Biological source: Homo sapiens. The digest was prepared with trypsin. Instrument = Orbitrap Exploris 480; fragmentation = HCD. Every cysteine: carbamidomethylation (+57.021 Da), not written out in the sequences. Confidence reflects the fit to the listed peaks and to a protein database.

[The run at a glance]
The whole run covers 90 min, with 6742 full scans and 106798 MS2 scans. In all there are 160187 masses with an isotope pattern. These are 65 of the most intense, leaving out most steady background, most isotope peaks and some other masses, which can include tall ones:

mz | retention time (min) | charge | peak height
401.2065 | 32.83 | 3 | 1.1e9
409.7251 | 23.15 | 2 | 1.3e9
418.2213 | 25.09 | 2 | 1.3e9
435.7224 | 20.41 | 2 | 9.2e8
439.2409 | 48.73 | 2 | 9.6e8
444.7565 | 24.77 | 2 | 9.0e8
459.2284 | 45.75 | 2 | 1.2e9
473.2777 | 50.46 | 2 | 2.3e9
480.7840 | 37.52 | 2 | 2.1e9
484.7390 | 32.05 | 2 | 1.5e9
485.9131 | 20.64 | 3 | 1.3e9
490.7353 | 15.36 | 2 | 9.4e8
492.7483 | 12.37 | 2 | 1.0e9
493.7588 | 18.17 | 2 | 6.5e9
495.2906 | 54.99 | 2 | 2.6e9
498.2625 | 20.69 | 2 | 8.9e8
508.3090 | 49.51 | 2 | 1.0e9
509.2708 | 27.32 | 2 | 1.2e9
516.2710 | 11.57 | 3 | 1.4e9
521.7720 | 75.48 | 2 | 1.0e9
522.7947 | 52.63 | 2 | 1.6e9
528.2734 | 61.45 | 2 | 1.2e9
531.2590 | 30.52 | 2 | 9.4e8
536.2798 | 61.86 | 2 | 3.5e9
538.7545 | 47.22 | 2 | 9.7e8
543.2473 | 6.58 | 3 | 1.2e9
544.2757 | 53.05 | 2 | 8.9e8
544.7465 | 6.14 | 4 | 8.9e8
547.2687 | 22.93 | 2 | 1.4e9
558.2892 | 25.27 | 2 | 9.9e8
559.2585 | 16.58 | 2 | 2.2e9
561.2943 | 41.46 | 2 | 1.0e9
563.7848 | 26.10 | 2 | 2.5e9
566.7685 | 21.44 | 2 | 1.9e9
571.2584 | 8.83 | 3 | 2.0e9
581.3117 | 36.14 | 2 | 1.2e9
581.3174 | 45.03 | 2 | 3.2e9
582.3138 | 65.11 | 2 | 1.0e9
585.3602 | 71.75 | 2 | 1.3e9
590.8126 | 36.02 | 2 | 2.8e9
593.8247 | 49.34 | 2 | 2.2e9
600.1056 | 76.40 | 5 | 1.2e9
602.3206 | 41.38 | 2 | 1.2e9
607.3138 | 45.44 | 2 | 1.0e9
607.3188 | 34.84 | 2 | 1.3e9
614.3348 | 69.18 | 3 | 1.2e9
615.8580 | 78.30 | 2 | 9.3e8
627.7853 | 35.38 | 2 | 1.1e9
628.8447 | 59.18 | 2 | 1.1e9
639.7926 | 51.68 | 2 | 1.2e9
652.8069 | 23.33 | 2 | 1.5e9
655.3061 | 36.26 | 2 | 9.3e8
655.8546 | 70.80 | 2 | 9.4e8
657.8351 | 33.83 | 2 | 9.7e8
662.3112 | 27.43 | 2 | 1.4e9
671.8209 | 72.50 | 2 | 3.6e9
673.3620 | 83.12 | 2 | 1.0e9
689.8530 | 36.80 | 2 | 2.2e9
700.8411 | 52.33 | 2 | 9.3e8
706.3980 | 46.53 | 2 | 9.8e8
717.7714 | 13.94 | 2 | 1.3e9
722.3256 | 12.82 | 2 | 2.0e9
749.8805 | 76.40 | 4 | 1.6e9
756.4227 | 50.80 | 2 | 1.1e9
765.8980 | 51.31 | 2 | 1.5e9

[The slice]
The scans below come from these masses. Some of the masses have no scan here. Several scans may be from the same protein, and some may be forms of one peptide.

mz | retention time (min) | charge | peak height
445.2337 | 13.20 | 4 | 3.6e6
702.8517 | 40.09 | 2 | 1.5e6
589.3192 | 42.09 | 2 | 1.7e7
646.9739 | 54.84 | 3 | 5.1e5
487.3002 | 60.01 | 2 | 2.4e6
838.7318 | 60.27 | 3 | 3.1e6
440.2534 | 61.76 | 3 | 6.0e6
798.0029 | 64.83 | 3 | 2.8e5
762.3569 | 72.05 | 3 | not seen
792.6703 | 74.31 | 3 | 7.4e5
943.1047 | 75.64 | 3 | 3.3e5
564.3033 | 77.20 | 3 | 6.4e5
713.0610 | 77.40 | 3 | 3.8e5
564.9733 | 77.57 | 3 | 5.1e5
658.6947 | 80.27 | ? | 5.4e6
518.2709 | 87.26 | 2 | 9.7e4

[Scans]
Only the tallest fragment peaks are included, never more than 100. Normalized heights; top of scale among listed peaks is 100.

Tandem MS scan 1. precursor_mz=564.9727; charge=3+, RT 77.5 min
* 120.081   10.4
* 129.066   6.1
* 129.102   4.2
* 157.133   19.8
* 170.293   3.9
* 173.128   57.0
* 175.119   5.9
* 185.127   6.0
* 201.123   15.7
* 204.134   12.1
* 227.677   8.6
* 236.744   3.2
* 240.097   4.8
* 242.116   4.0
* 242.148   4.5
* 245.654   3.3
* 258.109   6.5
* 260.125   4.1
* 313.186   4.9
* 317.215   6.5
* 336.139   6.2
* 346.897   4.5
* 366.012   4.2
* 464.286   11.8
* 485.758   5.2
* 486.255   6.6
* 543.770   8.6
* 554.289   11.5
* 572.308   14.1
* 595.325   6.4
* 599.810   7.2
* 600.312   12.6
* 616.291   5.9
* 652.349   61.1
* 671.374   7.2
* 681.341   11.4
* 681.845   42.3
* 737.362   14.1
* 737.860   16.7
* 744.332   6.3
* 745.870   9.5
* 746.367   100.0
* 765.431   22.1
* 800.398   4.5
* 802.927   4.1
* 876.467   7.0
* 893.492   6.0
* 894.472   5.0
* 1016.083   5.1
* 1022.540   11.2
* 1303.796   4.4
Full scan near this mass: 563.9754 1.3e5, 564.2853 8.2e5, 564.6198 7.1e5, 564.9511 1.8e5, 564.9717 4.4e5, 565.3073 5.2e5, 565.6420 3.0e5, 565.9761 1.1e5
Putative IDs:
1. ALQSTAVEQIGMFLGK (prob. 99%)
Source protein: Atypical kinase COQ8A, mitochondrial (COQ8A, Q8NI60)
Assigned peaks: 746.367 y_14-NH3++ | 652.349 y_6 | 765.431 y_7 | 157.133 a_2 | 572.308 b_6 | 204.134 y_2 | 464.286 y_4 | 554.289 b_6-H2O | 1022.540 y_9 | 120.081 F immonium | 671.374 b_7 | 876.467 y_8-NH3 | 258.109 EQ internal | 317.215 y_3 | 595.325 y_5 | 336.139 GMF internal | 893.492 y_8 | 185.127 b_2 | 313.186 b_3 | 240.097 EQ-H2O internal | 242.148 LQ internal | 129.102 y_1-H2O | 260.125 STA internal | 802.927 y_15-NH3++ | 242.116 STA-H2O internal

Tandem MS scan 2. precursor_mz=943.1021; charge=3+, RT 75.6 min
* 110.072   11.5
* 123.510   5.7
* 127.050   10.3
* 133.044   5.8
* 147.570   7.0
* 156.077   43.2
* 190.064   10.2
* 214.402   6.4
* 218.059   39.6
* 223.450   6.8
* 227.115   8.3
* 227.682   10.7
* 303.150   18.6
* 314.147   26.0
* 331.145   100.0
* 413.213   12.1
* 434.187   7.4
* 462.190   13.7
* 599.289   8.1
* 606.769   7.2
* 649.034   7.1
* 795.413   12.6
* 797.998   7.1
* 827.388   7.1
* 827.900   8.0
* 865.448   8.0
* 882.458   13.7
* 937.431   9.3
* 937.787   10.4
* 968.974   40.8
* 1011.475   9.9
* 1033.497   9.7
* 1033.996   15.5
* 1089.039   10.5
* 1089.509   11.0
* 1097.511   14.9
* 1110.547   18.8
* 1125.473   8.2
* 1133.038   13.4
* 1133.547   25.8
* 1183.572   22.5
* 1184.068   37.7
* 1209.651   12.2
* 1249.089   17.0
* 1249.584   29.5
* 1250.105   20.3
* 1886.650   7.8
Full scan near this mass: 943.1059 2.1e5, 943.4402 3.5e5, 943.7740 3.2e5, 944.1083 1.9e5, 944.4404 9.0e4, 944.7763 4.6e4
Putative IDs:
1. CGLMTAQEPWSGHYVVESPVWVSAH (prob. 99%)
Source protein: Galactocerebrosidase (GALC, P54803)
Assigned peaks: 331.145 b_3 | 156.077 y_1 | 968.974 y_17++ | 218.059 b_2 | 1184.068 y_21++ isotope | 1249.584 y_22++ isotope | 314.147 y_3 | 1133.547 y_20++ isotope | 1183.572 y_21++ | 1110.547 y_10 | 303.150 a_3 | 1249.089 y_22++ | 1033.996 y_18++ isotope | 1097.511 y_19++ | 462.190 b_4 | 882.458 y_8 | 1133.038 y_20++ | 795.413 y_7 | 413.213 y_4 | 110.072 H immonium | 190.064 a_2 | 1011.475 y_9 | 1033.497 y_18++ | 937.431 prec-NH3+++ | 227.115 y_2 | 599.289 y_5 | 133.044 a_1

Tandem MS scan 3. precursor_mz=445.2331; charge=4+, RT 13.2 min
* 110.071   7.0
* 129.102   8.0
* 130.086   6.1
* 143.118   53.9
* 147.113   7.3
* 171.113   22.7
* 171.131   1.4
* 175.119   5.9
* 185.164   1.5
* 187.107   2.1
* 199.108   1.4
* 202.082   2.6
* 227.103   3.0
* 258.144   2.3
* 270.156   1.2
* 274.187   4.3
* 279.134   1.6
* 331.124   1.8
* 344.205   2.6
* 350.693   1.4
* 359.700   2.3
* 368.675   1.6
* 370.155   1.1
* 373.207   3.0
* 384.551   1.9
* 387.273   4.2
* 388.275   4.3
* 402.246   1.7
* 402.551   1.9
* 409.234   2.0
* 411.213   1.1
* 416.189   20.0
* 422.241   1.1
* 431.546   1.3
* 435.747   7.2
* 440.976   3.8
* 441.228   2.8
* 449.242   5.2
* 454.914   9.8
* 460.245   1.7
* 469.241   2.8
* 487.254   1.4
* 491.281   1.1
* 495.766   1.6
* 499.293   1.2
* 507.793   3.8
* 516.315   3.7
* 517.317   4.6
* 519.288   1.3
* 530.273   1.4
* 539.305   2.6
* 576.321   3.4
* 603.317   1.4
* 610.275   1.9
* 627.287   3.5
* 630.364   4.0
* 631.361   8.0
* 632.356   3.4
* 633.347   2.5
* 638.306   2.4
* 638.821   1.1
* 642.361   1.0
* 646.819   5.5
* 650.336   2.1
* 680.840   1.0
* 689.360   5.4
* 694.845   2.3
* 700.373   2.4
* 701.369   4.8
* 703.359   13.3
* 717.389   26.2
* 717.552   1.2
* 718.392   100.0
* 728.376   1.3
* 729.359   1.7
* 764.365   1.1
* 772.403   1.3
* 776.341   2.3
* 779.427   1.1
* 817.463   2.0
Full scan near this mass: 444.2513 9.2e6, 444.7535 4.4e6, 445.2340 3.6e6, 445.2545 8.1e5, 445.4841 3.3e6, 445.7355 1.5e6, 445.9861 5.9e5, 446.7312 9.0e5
Putative IDs:
1. SGRDPNHFRPAGLPEK (prob. 90%)
Source protein: Serum amyloid A-2 protein (SAA2, P0DJI9)
Assigned peaks: 416.189 b_4 | 703.359 b_13++ | 454.914 y_12+++ | 129.102 y_1-H2O | 147.113 y_1 | 110.071 H immonium | 130.086 y_1-NH3 | 646.819 b_12++ | 507.793 y_9++ | 440.976 prec-NH3++++ | 627.287 b_6 | 576.321 y_10++ | 373.207 y_3 | 469.241 b_13+++ | 441.228 prec-NH3++++ isotope | 633.347 y_11++ | 638.306 b_12-NH3++ | 694.845 b_13-NH3++ | 258.144 y_2-H2O | 187.107 y_3++ | 384.551 y_10+++ | 431.546 b_12+++

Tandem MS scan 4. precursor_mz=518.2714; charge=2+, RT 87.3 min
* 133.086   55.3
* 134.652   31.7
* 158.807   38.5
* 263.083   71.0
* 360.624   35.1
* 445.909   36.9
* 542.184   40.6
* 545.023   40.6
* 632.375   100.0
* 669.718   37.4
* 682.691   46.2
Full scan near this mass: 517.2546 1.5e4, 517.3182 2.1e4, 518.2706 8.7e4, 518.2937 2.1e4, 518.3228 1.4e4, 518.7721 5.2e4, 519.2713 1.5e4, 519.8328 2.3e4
Putative IDs:
1. MMTGAGNILK (prob. 60%)
2. anything else (prob. 40%)
Source protein: Sodium/calcium exchanger 3 (SLC8A3, P57103), if the peptide is right
Assigned peaks: 263.083 b_2

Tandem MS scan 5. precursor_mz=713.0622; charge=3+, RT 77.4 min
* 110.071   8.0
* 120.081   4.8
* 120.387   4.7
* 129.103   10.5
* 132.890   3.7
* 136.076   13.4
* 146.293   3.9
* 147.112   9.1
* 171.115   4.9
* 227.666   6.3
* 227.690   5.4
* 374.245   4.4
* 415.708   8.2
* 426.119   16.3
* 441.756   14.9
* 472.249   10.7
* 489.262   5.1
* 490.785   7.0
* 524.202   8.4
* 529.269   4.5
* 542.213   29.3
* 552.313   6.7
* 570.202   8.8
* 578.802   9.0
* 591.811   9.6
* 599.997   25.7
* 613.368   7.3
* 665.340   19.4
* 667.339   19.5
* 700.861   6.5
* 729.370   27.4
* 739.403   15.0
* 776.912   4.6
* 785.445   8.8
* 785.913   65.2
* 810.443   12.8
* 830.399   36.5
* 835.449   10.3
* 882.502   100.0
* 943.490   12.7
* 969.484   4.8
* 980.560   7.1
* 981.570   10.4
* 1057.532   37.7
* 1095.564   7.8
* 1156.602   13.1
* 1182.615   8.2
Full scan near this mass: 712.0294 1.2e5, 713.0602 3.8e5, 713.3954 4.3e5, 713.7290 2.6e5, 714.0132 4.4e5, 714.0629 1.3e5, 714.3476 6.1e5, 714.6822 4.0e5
Putative IDs:
1. HSTILDYINVVPTAGPLAQK (prob. 99%)
Source protein: Sialic acid-binding Ig-like lectin 10 (SIGLEC10, Q96LC7)
Assigned peaks: 882.502 y_9 | 1057.532 b_9 | 830.399 b_7 | 667.339 b_6 | 441.756 y_9++ | 136.076 Y immonium | 1156.602 b_10 | 943.490 b_8 | 472.249 b_8++ | 129.103 y_1-H2O | 981.570 y_10 | 147.112 y_1 | 578.802 b_10++ | 785.445 y_8 | 415.708 b_7++ | 110.071 H immonium | 613.368 y_6 | 552.313 b_5 | 529.269 b_9++

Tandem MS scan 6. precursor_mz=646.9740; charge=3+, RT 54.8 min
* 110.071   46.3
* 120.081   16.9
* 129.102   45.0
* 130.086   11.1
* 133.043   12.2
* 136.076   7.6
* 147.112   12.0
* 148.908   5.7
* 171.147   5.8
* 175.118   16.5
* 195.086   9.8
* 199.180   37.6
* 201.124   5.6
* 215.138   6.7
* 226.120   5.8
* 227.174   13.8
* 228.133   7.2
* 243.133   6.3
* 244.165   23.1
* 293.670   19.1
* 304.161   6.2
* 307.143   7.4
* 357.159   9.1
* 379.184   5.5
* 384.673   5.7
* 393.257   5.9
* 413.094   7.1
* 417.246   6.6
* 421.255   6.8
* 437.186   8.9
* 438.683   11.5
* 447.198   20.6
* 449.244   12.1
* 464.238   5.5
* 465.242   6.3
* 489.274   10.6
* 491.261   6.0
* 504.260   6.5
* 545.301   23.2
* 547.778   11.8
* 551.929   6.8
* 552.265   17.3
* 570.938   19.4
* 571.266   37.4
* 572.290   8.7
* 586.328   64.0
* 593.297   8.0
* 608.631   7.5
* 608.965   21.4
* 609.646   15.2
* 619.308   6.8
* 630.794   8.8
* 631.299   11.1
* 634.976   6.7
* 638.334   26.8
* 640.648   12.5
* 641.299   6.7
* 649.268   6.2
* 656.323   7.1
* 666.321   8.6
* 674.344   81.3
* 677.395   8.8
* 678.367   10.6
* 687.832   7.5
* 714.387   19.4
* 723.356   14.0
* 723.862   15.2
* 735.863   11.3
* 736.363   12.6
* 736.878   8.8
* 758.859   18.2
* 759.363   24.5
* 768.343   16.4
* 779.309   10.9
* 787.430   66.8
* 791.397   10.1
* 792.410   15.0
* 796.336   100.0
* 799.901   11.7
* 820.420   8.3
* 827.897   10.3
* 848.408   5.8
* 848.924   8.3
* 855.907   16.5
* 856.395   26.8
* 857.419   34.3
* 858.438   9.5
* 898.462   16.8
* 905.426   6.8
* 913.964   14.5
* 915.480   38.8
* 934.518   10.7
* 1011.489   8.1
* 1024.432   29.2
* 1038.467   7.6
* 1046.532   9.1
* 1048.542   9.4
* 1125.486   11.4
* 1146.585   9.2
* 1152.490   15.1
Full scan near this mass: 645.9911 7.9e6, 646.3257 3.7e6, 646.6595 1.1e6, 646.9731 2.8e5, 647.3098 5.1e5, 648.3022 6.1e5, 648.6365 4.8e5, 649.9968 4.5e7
Putative IDs:
1. NANHPDFPMQIEQLER (prob. 99%)
Source protein: Cytoplasmic dynein 1 heavy chain 1 (DYNC1H1, Q14204)
Assigned peaks: 796.336 b_7 | 674.344 y_5 | 787.430 y_6 | 110.071 H immonium | 915.480 y_7 | 1024.432 b_9 | 545.301 y_4 | 608.965 y_15+++ | 447.198 b_8++ | 120.081 F immonium | 898.462 y_7-NH3 | 175.118 y_1 | 768.343 a_7 | 1152.490 b_10 | 449.244 y_7-H2O++ | 438.683 b_8-NH3++ | 779.309 b_7-NH3 | 1046.532 y_8 | 357.159 PMQ internal | 437.186 b_4 | 572.290 y_9++ | 641.299 prec-NH3+++ | 417.246 y_3 | 304.161 y_2 | 649.268 b_6

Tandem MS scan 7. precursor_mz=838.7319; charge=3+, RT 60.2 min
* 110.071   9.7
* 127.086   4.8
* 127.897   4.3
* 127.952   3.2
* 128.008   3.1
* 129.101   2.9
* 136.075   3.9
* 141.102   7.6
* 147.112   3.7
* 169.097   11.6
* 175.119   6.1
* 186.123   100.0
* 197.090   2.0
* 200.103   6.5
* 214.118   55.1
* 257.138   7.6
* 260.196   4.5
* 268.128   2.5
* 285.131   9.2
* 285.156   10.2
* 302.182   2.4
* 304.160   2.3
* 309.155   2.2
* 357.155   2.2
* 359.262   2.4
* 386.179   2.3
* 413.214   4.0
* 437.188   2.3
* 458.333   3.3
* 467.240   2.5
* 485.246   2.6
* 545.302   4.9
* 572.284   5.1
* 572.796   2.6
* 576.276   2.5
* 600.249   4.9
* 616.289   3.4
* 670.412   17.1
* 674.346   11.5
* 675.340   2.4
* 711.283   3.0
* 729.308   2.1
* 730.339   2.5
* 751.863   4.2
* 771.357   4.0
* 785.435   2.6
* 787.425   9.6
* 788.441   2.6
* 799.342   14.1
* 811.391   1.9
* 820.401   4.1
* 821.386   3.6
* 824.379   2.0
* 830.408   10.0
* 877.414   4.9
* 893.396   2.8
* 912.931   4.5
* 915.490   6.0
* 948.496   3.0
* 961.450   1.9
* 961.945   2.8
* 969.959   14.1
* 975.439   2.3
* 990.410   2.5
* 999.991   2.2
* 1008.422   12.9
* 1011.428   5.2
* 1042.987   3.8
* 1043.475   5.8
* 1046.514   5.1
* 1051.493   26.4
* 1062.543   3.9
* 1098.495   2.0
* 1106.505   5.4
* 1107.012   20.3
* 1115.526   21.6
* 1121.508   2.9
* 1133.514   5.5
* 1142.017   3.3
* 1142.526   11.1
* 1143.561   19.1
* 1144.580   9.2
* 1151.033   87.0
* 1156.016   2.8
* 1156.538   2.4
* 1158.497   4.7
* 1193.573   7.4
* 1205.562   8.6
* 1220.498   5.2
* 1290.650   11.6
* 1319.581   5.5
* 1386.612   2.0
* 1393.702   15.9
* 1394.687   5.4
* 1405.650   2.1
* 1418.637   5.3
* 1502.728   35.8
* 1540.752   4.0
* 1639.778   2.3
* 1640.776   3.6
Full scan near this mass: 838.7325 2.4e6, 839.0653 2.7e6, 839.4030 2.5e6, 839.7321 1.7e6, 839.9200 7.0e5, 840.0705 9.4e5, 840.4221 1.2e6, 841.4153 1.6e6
Against scan 6, the neutral mass is about 575.27 Da heavier. The peaks in common include that scan's y_1, y_2, y_4, y_5, y_6, y_7, y_8 and y_9++.
Putative IDs:
1. NVAQYNANHPDFPMQIEQLER (prob. 99%)
Source protein: Cytoplasmic dynein 1 heavy chain 1 (DYNC1H1, Q14204)
Assigned peaks: 186.123 a_2 | 1151.033 y_19++ | 214.118 b_2 | 1502.728 y_12 | 1051.493 y_17++ | 1115.526 y_18++ | 1107.012 y_18-NH3++ | 1143.561 y_9 | 969.959 y_16++ | 1290.650 y_10 | 674.346 y_5 | 1142.526 y_19-NH3++ | 285.156 b_3 | 110.071 H immonium | 787.425 y_6 | 200.103 AQ internal | 175.119 y_1 | 915.490 y_7 | 1106.505 y_18-H2O++ | 572.284 y_9++ | 1046.514 y_8 | 545.302 y_4 | 877.414 y_14++ | 912.931 y_15++ | 751.863 y_12++ | 820.401 y_13++ | 413.214 b_4 | 136.075 Y immonium | 1042.987 y_17-NH3++ | 1640.776 y_13 isotope | 1142.017 y_19-H2O++ | 961.945 y_16-NH3++ isotope | 268.128 b_3-NH3 | 576.276 b_5 | 437.188 NANH internal | 1639.778 y_13 | 304.160 y_2 | 197.090 b_2-NH3 | 961.450 y_16-NH3++ | 811.391 y_13-H2O++

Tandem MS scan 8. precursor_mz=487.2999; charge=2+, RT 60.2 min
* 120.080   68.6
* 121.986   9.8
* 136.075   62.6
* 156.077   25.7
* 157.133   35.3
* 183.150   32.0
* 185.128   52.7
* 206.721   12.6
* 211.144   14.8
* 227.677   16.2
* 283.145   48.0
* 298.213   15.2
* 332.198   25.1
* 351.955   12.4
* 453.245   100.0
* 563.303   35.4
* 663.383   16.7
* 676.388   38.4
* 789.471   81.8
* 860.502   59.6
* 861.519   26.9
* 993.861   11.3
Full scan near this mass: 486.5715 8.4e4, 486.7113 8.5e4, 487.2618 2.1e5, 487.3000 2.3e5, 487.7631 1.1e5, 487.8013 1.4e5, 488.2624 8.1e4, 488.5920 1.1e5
Putative IDs:
1. IALITVTDK (prob. 99%)
Source protein: Protocadherin-11 X-linked (PCDH11X, Q9BZA7) (or a close relative)
Assigned peaks: 789.471 y_7 | 860.502 y_8 | 185.128 b_2 | 676.388 y_6 | 563.303 y_5 | 157.133 a_2 | 298.213 b_3

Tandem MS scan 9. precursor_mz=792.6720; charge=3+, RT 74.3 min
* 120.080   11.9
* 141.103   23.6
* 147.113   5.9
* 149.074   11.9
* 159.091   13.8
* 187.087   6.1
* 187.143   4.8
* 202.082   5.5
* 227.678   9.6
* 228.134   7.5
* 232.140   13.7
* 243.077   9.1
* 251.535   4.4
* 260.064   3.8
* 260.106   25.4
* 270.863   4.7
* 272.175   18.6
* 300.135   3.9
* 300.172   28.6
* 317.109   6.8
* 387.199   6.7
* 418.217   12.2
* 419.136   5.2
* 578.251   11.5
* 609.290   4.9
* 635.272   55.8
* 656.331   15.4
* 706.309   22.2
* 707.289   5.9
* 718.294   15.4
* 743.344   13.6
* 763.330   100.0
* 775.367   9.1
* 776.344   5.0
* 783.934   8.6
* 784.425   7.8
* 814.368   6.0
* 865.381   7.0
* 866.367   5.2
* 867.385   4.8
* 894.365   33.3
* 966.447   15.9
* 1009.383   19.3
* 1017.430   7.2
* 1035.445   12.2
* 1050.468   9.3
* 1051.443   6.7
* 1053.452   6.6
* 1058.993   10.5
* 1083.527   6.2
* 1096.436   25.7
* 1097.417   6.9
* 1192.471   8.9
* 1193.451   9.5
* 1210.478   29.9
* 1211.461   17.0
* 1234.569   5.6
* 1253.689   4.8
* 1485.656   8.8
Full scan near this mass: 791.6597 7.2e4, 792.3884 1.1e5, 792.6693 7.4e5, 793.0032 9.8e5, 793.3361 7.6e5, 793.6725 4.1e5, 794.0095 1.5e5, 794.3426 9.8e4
Putative IDs:
1. LWSSEDFSTLNSDMGAGCWGR (prob. 99%)
Source protein: Galactocerebrosidase (GALC, P54803)
Assigned peaks: 763.330 y_7 | 635.272 y_5 | 894.365 y_8 | 1210.478 y_11 | 300.172 b_2 | 1096.436 y_10 | 260.106 MGA internal | 706.309 y_6 | 1009.383 y_9 | 272.175 a_2 | 718.294 b_6 | 159.091 W immonium | 232.140 y_2 | 418.217 y_3 | 1035.445 b_9-H2O | 120.080 F immonium | 578.251 y_4 | 1193.451 y_11-NH3 | 1192.471 y_11-H2O | 228.134 LN internal | 865.381 b_7 | 317.109 NSD internal | 387.199 b_3 | 1053.452 b_9 | 202.082 NS internal

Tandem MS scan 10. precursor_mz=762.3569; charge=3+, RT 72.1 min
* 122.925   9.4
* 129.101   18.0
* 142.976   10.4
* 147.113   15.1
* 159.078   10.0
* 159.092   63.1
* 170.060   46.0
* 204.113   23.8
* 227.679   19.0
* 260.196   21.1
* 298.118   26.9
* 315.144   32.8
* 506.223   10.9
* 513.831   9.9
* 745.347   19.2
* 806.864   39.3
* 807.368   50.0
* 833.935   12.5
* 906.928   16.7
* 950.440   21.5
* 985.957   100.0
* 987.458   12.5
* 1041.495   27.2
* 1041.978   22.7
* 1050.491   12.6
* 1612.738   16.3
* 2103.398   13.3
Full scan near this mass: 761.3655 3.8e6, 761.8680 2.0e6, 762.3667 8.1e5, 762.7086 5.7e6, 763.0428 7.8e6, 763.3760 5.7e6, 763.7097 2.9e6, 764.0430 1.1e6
Putative IDs:
1. WQASSLPADDLCTENAIMLK with a sodium ion in place of a proton (+21.982 Da); the site is not settled (prob. 40%)
2. anything else (prob. 60%)
Source protein: Cytoplasmic dynein 1 heavy chain 1 (DYNC1H1, Q14204), if the peptide is right
Assigned peaks: 985.957 y_18++ | 159.092 W immonium | 807.368 y_14++ isotope | 806.864 y_14++ | 315.144 b_2 | 298.118 b_2-NH3 | 950.440 y_17++ | 260.196 y_2 | 129.101 y_1-H2O | 906.928 y_16++ | 1612.738 y_14 | 147.113 y_1

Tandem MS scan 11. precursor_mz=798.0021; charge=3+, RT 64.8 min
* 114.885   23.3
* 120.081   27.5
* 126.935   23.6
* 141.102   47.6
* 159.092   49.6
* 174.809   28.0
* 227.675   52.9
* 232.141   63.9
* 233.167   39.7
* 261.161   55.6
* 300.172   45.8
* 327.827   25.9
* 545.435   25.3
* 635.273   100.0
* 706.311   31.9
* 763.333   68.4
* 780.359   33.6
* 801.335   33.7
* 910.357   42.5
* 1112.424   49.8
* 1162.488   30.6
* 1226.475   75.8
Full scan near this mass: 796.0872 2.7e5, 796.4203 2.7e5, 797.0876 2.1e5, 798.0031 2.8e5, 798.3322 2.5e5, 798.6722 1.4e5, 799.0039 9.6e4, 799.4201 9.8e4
Relative to scan 9, this peptide measures about 15.99 Da heavier. Shared peaks include that scan's b_2, y_2, y_5, y_6 and y_7. Moved by the same mass: that scan's y_10 to 1112.424, y_11 to 1226.475.
Putative IDs:
1. LWSSEDFSTLNSDM(ox)GAGCWGR (prob. 90%)
Source protein: Galactocerebrosidase (GALC, P54803)
Assigned peaks: 635.273 y_5 | 1226.475 y_11 | 763.333 y_7 | 232.141 y_2 | 1112.424 y_10 | 159.092 W immonium | 300.172 b_2 | 706.311 y_6 | 120.081 F immonium

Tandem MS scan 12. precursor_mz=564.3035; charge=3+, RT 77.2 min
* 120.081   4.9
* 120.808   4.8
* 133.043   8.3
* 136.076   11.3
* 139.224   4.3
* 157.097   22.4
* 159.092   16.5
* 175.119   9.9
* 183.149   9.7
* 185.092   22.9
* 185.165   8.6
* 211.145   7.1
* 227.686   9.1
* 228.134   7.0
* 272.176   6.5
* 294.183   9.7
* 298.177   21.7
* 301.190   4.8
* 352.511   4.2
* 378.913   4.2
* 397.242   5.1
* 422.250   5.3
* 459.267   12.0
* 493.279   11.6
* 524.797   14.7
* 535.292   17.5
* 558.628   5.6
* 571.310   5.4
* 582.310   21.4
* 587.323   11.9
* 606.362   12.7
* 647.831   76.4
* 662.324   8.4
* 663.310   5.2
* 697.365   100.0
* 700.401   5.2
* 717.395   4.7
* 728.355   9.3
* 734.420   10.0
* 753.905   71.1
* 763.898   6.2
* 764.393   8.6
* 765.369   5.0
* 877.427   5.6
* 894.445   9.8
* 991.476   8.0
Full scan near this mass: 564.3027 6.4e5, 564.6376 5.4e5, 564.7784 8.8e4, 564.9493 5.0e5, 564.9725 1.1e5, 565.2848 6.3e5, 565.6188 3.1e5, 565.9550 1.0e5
Putative IDs:
1. SPLVMDVLNIQGVQR with a sodium ion in place of a proton (+21.982 Da); the site is not settled (prob. 90%)
Source protein: Cytoplasmic dynein 1 heavy chain 1 (DYNC1H1, Q14204)
Assigned peaks: 697.365 y_12++ | 647.831 y_11++ | 753.905 y_13++ | 185.092 b_2 | 157.097 a_2 | 298.177 b_3 | 582.310 y_10++ | 535.292 y_14+++ | 459.267 y_4 | 587.323 y_5 | 175.119 y_1 | 183.149 PL-CO internal | 211.145 PL internal | 228.134 LN internal | 558.628 prec-NH3+++ | 397.242 b_4

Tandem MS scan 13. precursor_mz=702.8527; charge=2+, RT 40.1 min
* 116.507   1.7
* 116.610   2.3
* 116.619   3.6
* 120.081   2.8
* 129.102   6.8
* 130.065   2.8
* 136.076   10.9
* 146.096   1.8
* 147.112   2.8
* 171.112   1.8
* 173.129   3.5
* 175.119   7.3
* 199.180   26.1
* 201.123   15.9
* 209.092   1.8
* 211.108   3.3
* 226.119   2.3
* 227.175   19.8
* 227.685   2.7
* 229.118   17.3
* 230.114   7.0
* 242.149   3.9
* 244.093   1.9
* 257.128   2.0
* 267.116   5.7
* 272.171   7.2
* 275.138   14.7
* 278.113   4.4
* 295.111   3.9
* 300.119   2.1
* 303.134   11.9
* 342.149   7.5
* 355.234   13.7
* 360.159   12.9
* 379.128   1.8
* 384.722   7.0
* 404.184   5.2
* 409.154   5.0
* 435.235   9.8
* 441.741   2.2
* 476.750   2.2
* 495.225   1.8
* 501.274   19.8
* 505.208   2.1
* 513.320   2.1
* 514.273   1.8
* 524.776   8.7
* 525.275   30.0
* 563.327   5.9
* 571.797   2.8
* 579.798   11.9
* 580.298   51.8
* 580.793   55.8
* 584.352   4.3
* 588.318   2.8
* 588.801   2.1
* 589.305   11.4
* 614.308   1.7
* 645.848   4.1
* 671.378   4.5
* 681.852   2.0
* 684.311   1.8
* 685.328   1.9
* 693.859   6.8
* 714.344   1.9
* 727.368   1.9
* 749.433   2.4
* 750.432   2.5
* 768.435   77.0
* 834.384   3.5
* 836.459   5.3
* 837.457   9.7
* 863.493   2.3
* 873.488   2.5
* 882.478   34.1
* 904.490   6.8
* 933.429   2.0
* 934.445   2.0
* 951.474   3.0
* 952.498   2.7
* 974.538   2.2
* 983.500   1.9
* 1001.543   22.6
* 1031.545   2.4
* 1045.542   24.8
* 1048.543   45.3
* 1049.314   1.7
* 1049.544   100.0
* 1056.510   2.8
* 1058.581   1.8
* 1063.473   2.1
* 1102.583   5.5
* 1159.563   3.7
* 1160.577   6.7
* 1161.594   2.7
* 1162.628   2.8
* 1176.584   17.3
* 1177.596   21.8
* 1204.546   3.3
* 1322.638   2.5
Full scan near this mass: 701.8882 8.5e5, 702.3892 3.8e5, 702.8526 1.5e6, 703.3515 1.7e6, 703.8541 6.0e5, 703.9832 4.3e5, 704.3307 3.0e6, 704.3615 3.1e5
Putative IDs:
1. EVMYNPSAQLPR (prob. 99%)
Source protein: 4-galactosyl-N-acetylglucosaminide 3-alpha-L-fucosyltransferase FUT6 (FUT6, P51993)
Assigned peaks: 768.435 y_7 | 882.478 y_8 | 1045.542 y_9 | 1177.596 y_10 isotope | 1176.584 y_10 | 229.118 b_2 | 201.123 a_2 | 360.159 b_3 | 136.076 Y immonium | 342.149 b_3-H2O | 175.119 y_1 | 272.171 y_2 | 384.722 y_7++ | 409.154 MYN internal | 671.378 y_6 | 584.352 y_5 | 1159.563 y_10-NH3 | 211.108 b_2-H2O | 750.432 y_7-H2O | 441.741 y_8++ | 513.320 y_4 | 505.208 b_4-H2O | 588.801 y_10++ | 514.273 y_9-H2O++

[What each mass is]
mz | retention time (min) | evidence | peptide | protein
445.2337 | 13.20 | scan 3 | SGRDPNHFRPAGLPEK | SAA2
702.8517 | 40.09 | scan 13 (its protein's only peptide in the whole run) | EVMYNPSAQLPR | FUT6 (rests on one peptide)
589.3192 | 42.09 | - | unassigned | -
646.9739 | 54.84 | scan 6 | NANHPDFPMQIEQLER | DYNC1H1
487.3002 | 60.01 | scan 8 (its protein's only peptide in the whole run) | IALITVTDK | PCDH11X (or a close relative) (rests on one peptide)
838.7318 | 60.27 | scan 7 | NVAQYNANHPDFPMQIEQLER | DYNC1H1
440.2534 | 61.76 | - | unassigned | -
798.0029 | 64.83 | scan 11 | LWSSEDFSTLNSDM(ox)GAGCWGR | GALC
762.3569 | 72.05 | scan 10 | WQASSLPADDLCTENAIMLK and a sodium ion in place of a proton (+21.982 Da), position not fixed by the fragments (only a guess) | DYNC1H1, if the peptide is right
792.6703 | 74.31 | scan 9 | LWSSEDFSTLNSDMGAGCWGR | GALC
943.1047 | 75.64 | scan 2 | CGLMTAQEPWSGHYVVESPVWVSAH | GALC
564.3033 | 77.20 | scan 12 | SPLVMDVLNIQGVQR with a sodium ion in place of a proton (+21.982 Da) (unlocalised) | DYNC1H1
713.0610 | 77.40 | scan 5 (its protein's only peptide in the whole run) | HSTILDYINVVPTAGPLAQK | SIGLEC10 (rests on one peptide)
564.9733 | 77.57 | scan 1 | ALQSTAVEQIGMFLGK | COQ8A
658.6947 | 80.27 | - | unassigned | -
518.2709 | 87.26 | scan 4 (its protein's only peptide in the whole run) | MMTGAGNILK (uncertain) | SLC8A3, if the peptide is right (rests on one peptide)

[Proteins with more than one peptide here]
- Scans 2, 9 and 11: 2 peptides of Galactocerebrosidase (GALC, P54803). These scans cover residues 270-290 and 322-346 of its 685 residues.
- Scans 6, 7 and 12: 3 peptides of Cytoplasmic dynein 1 heavy chain 1 (DYNC1H1, Q14204). These scans cover residues 1585-1599 and 2468-2488 of its 4646 residues. Scan 10 may belong here too.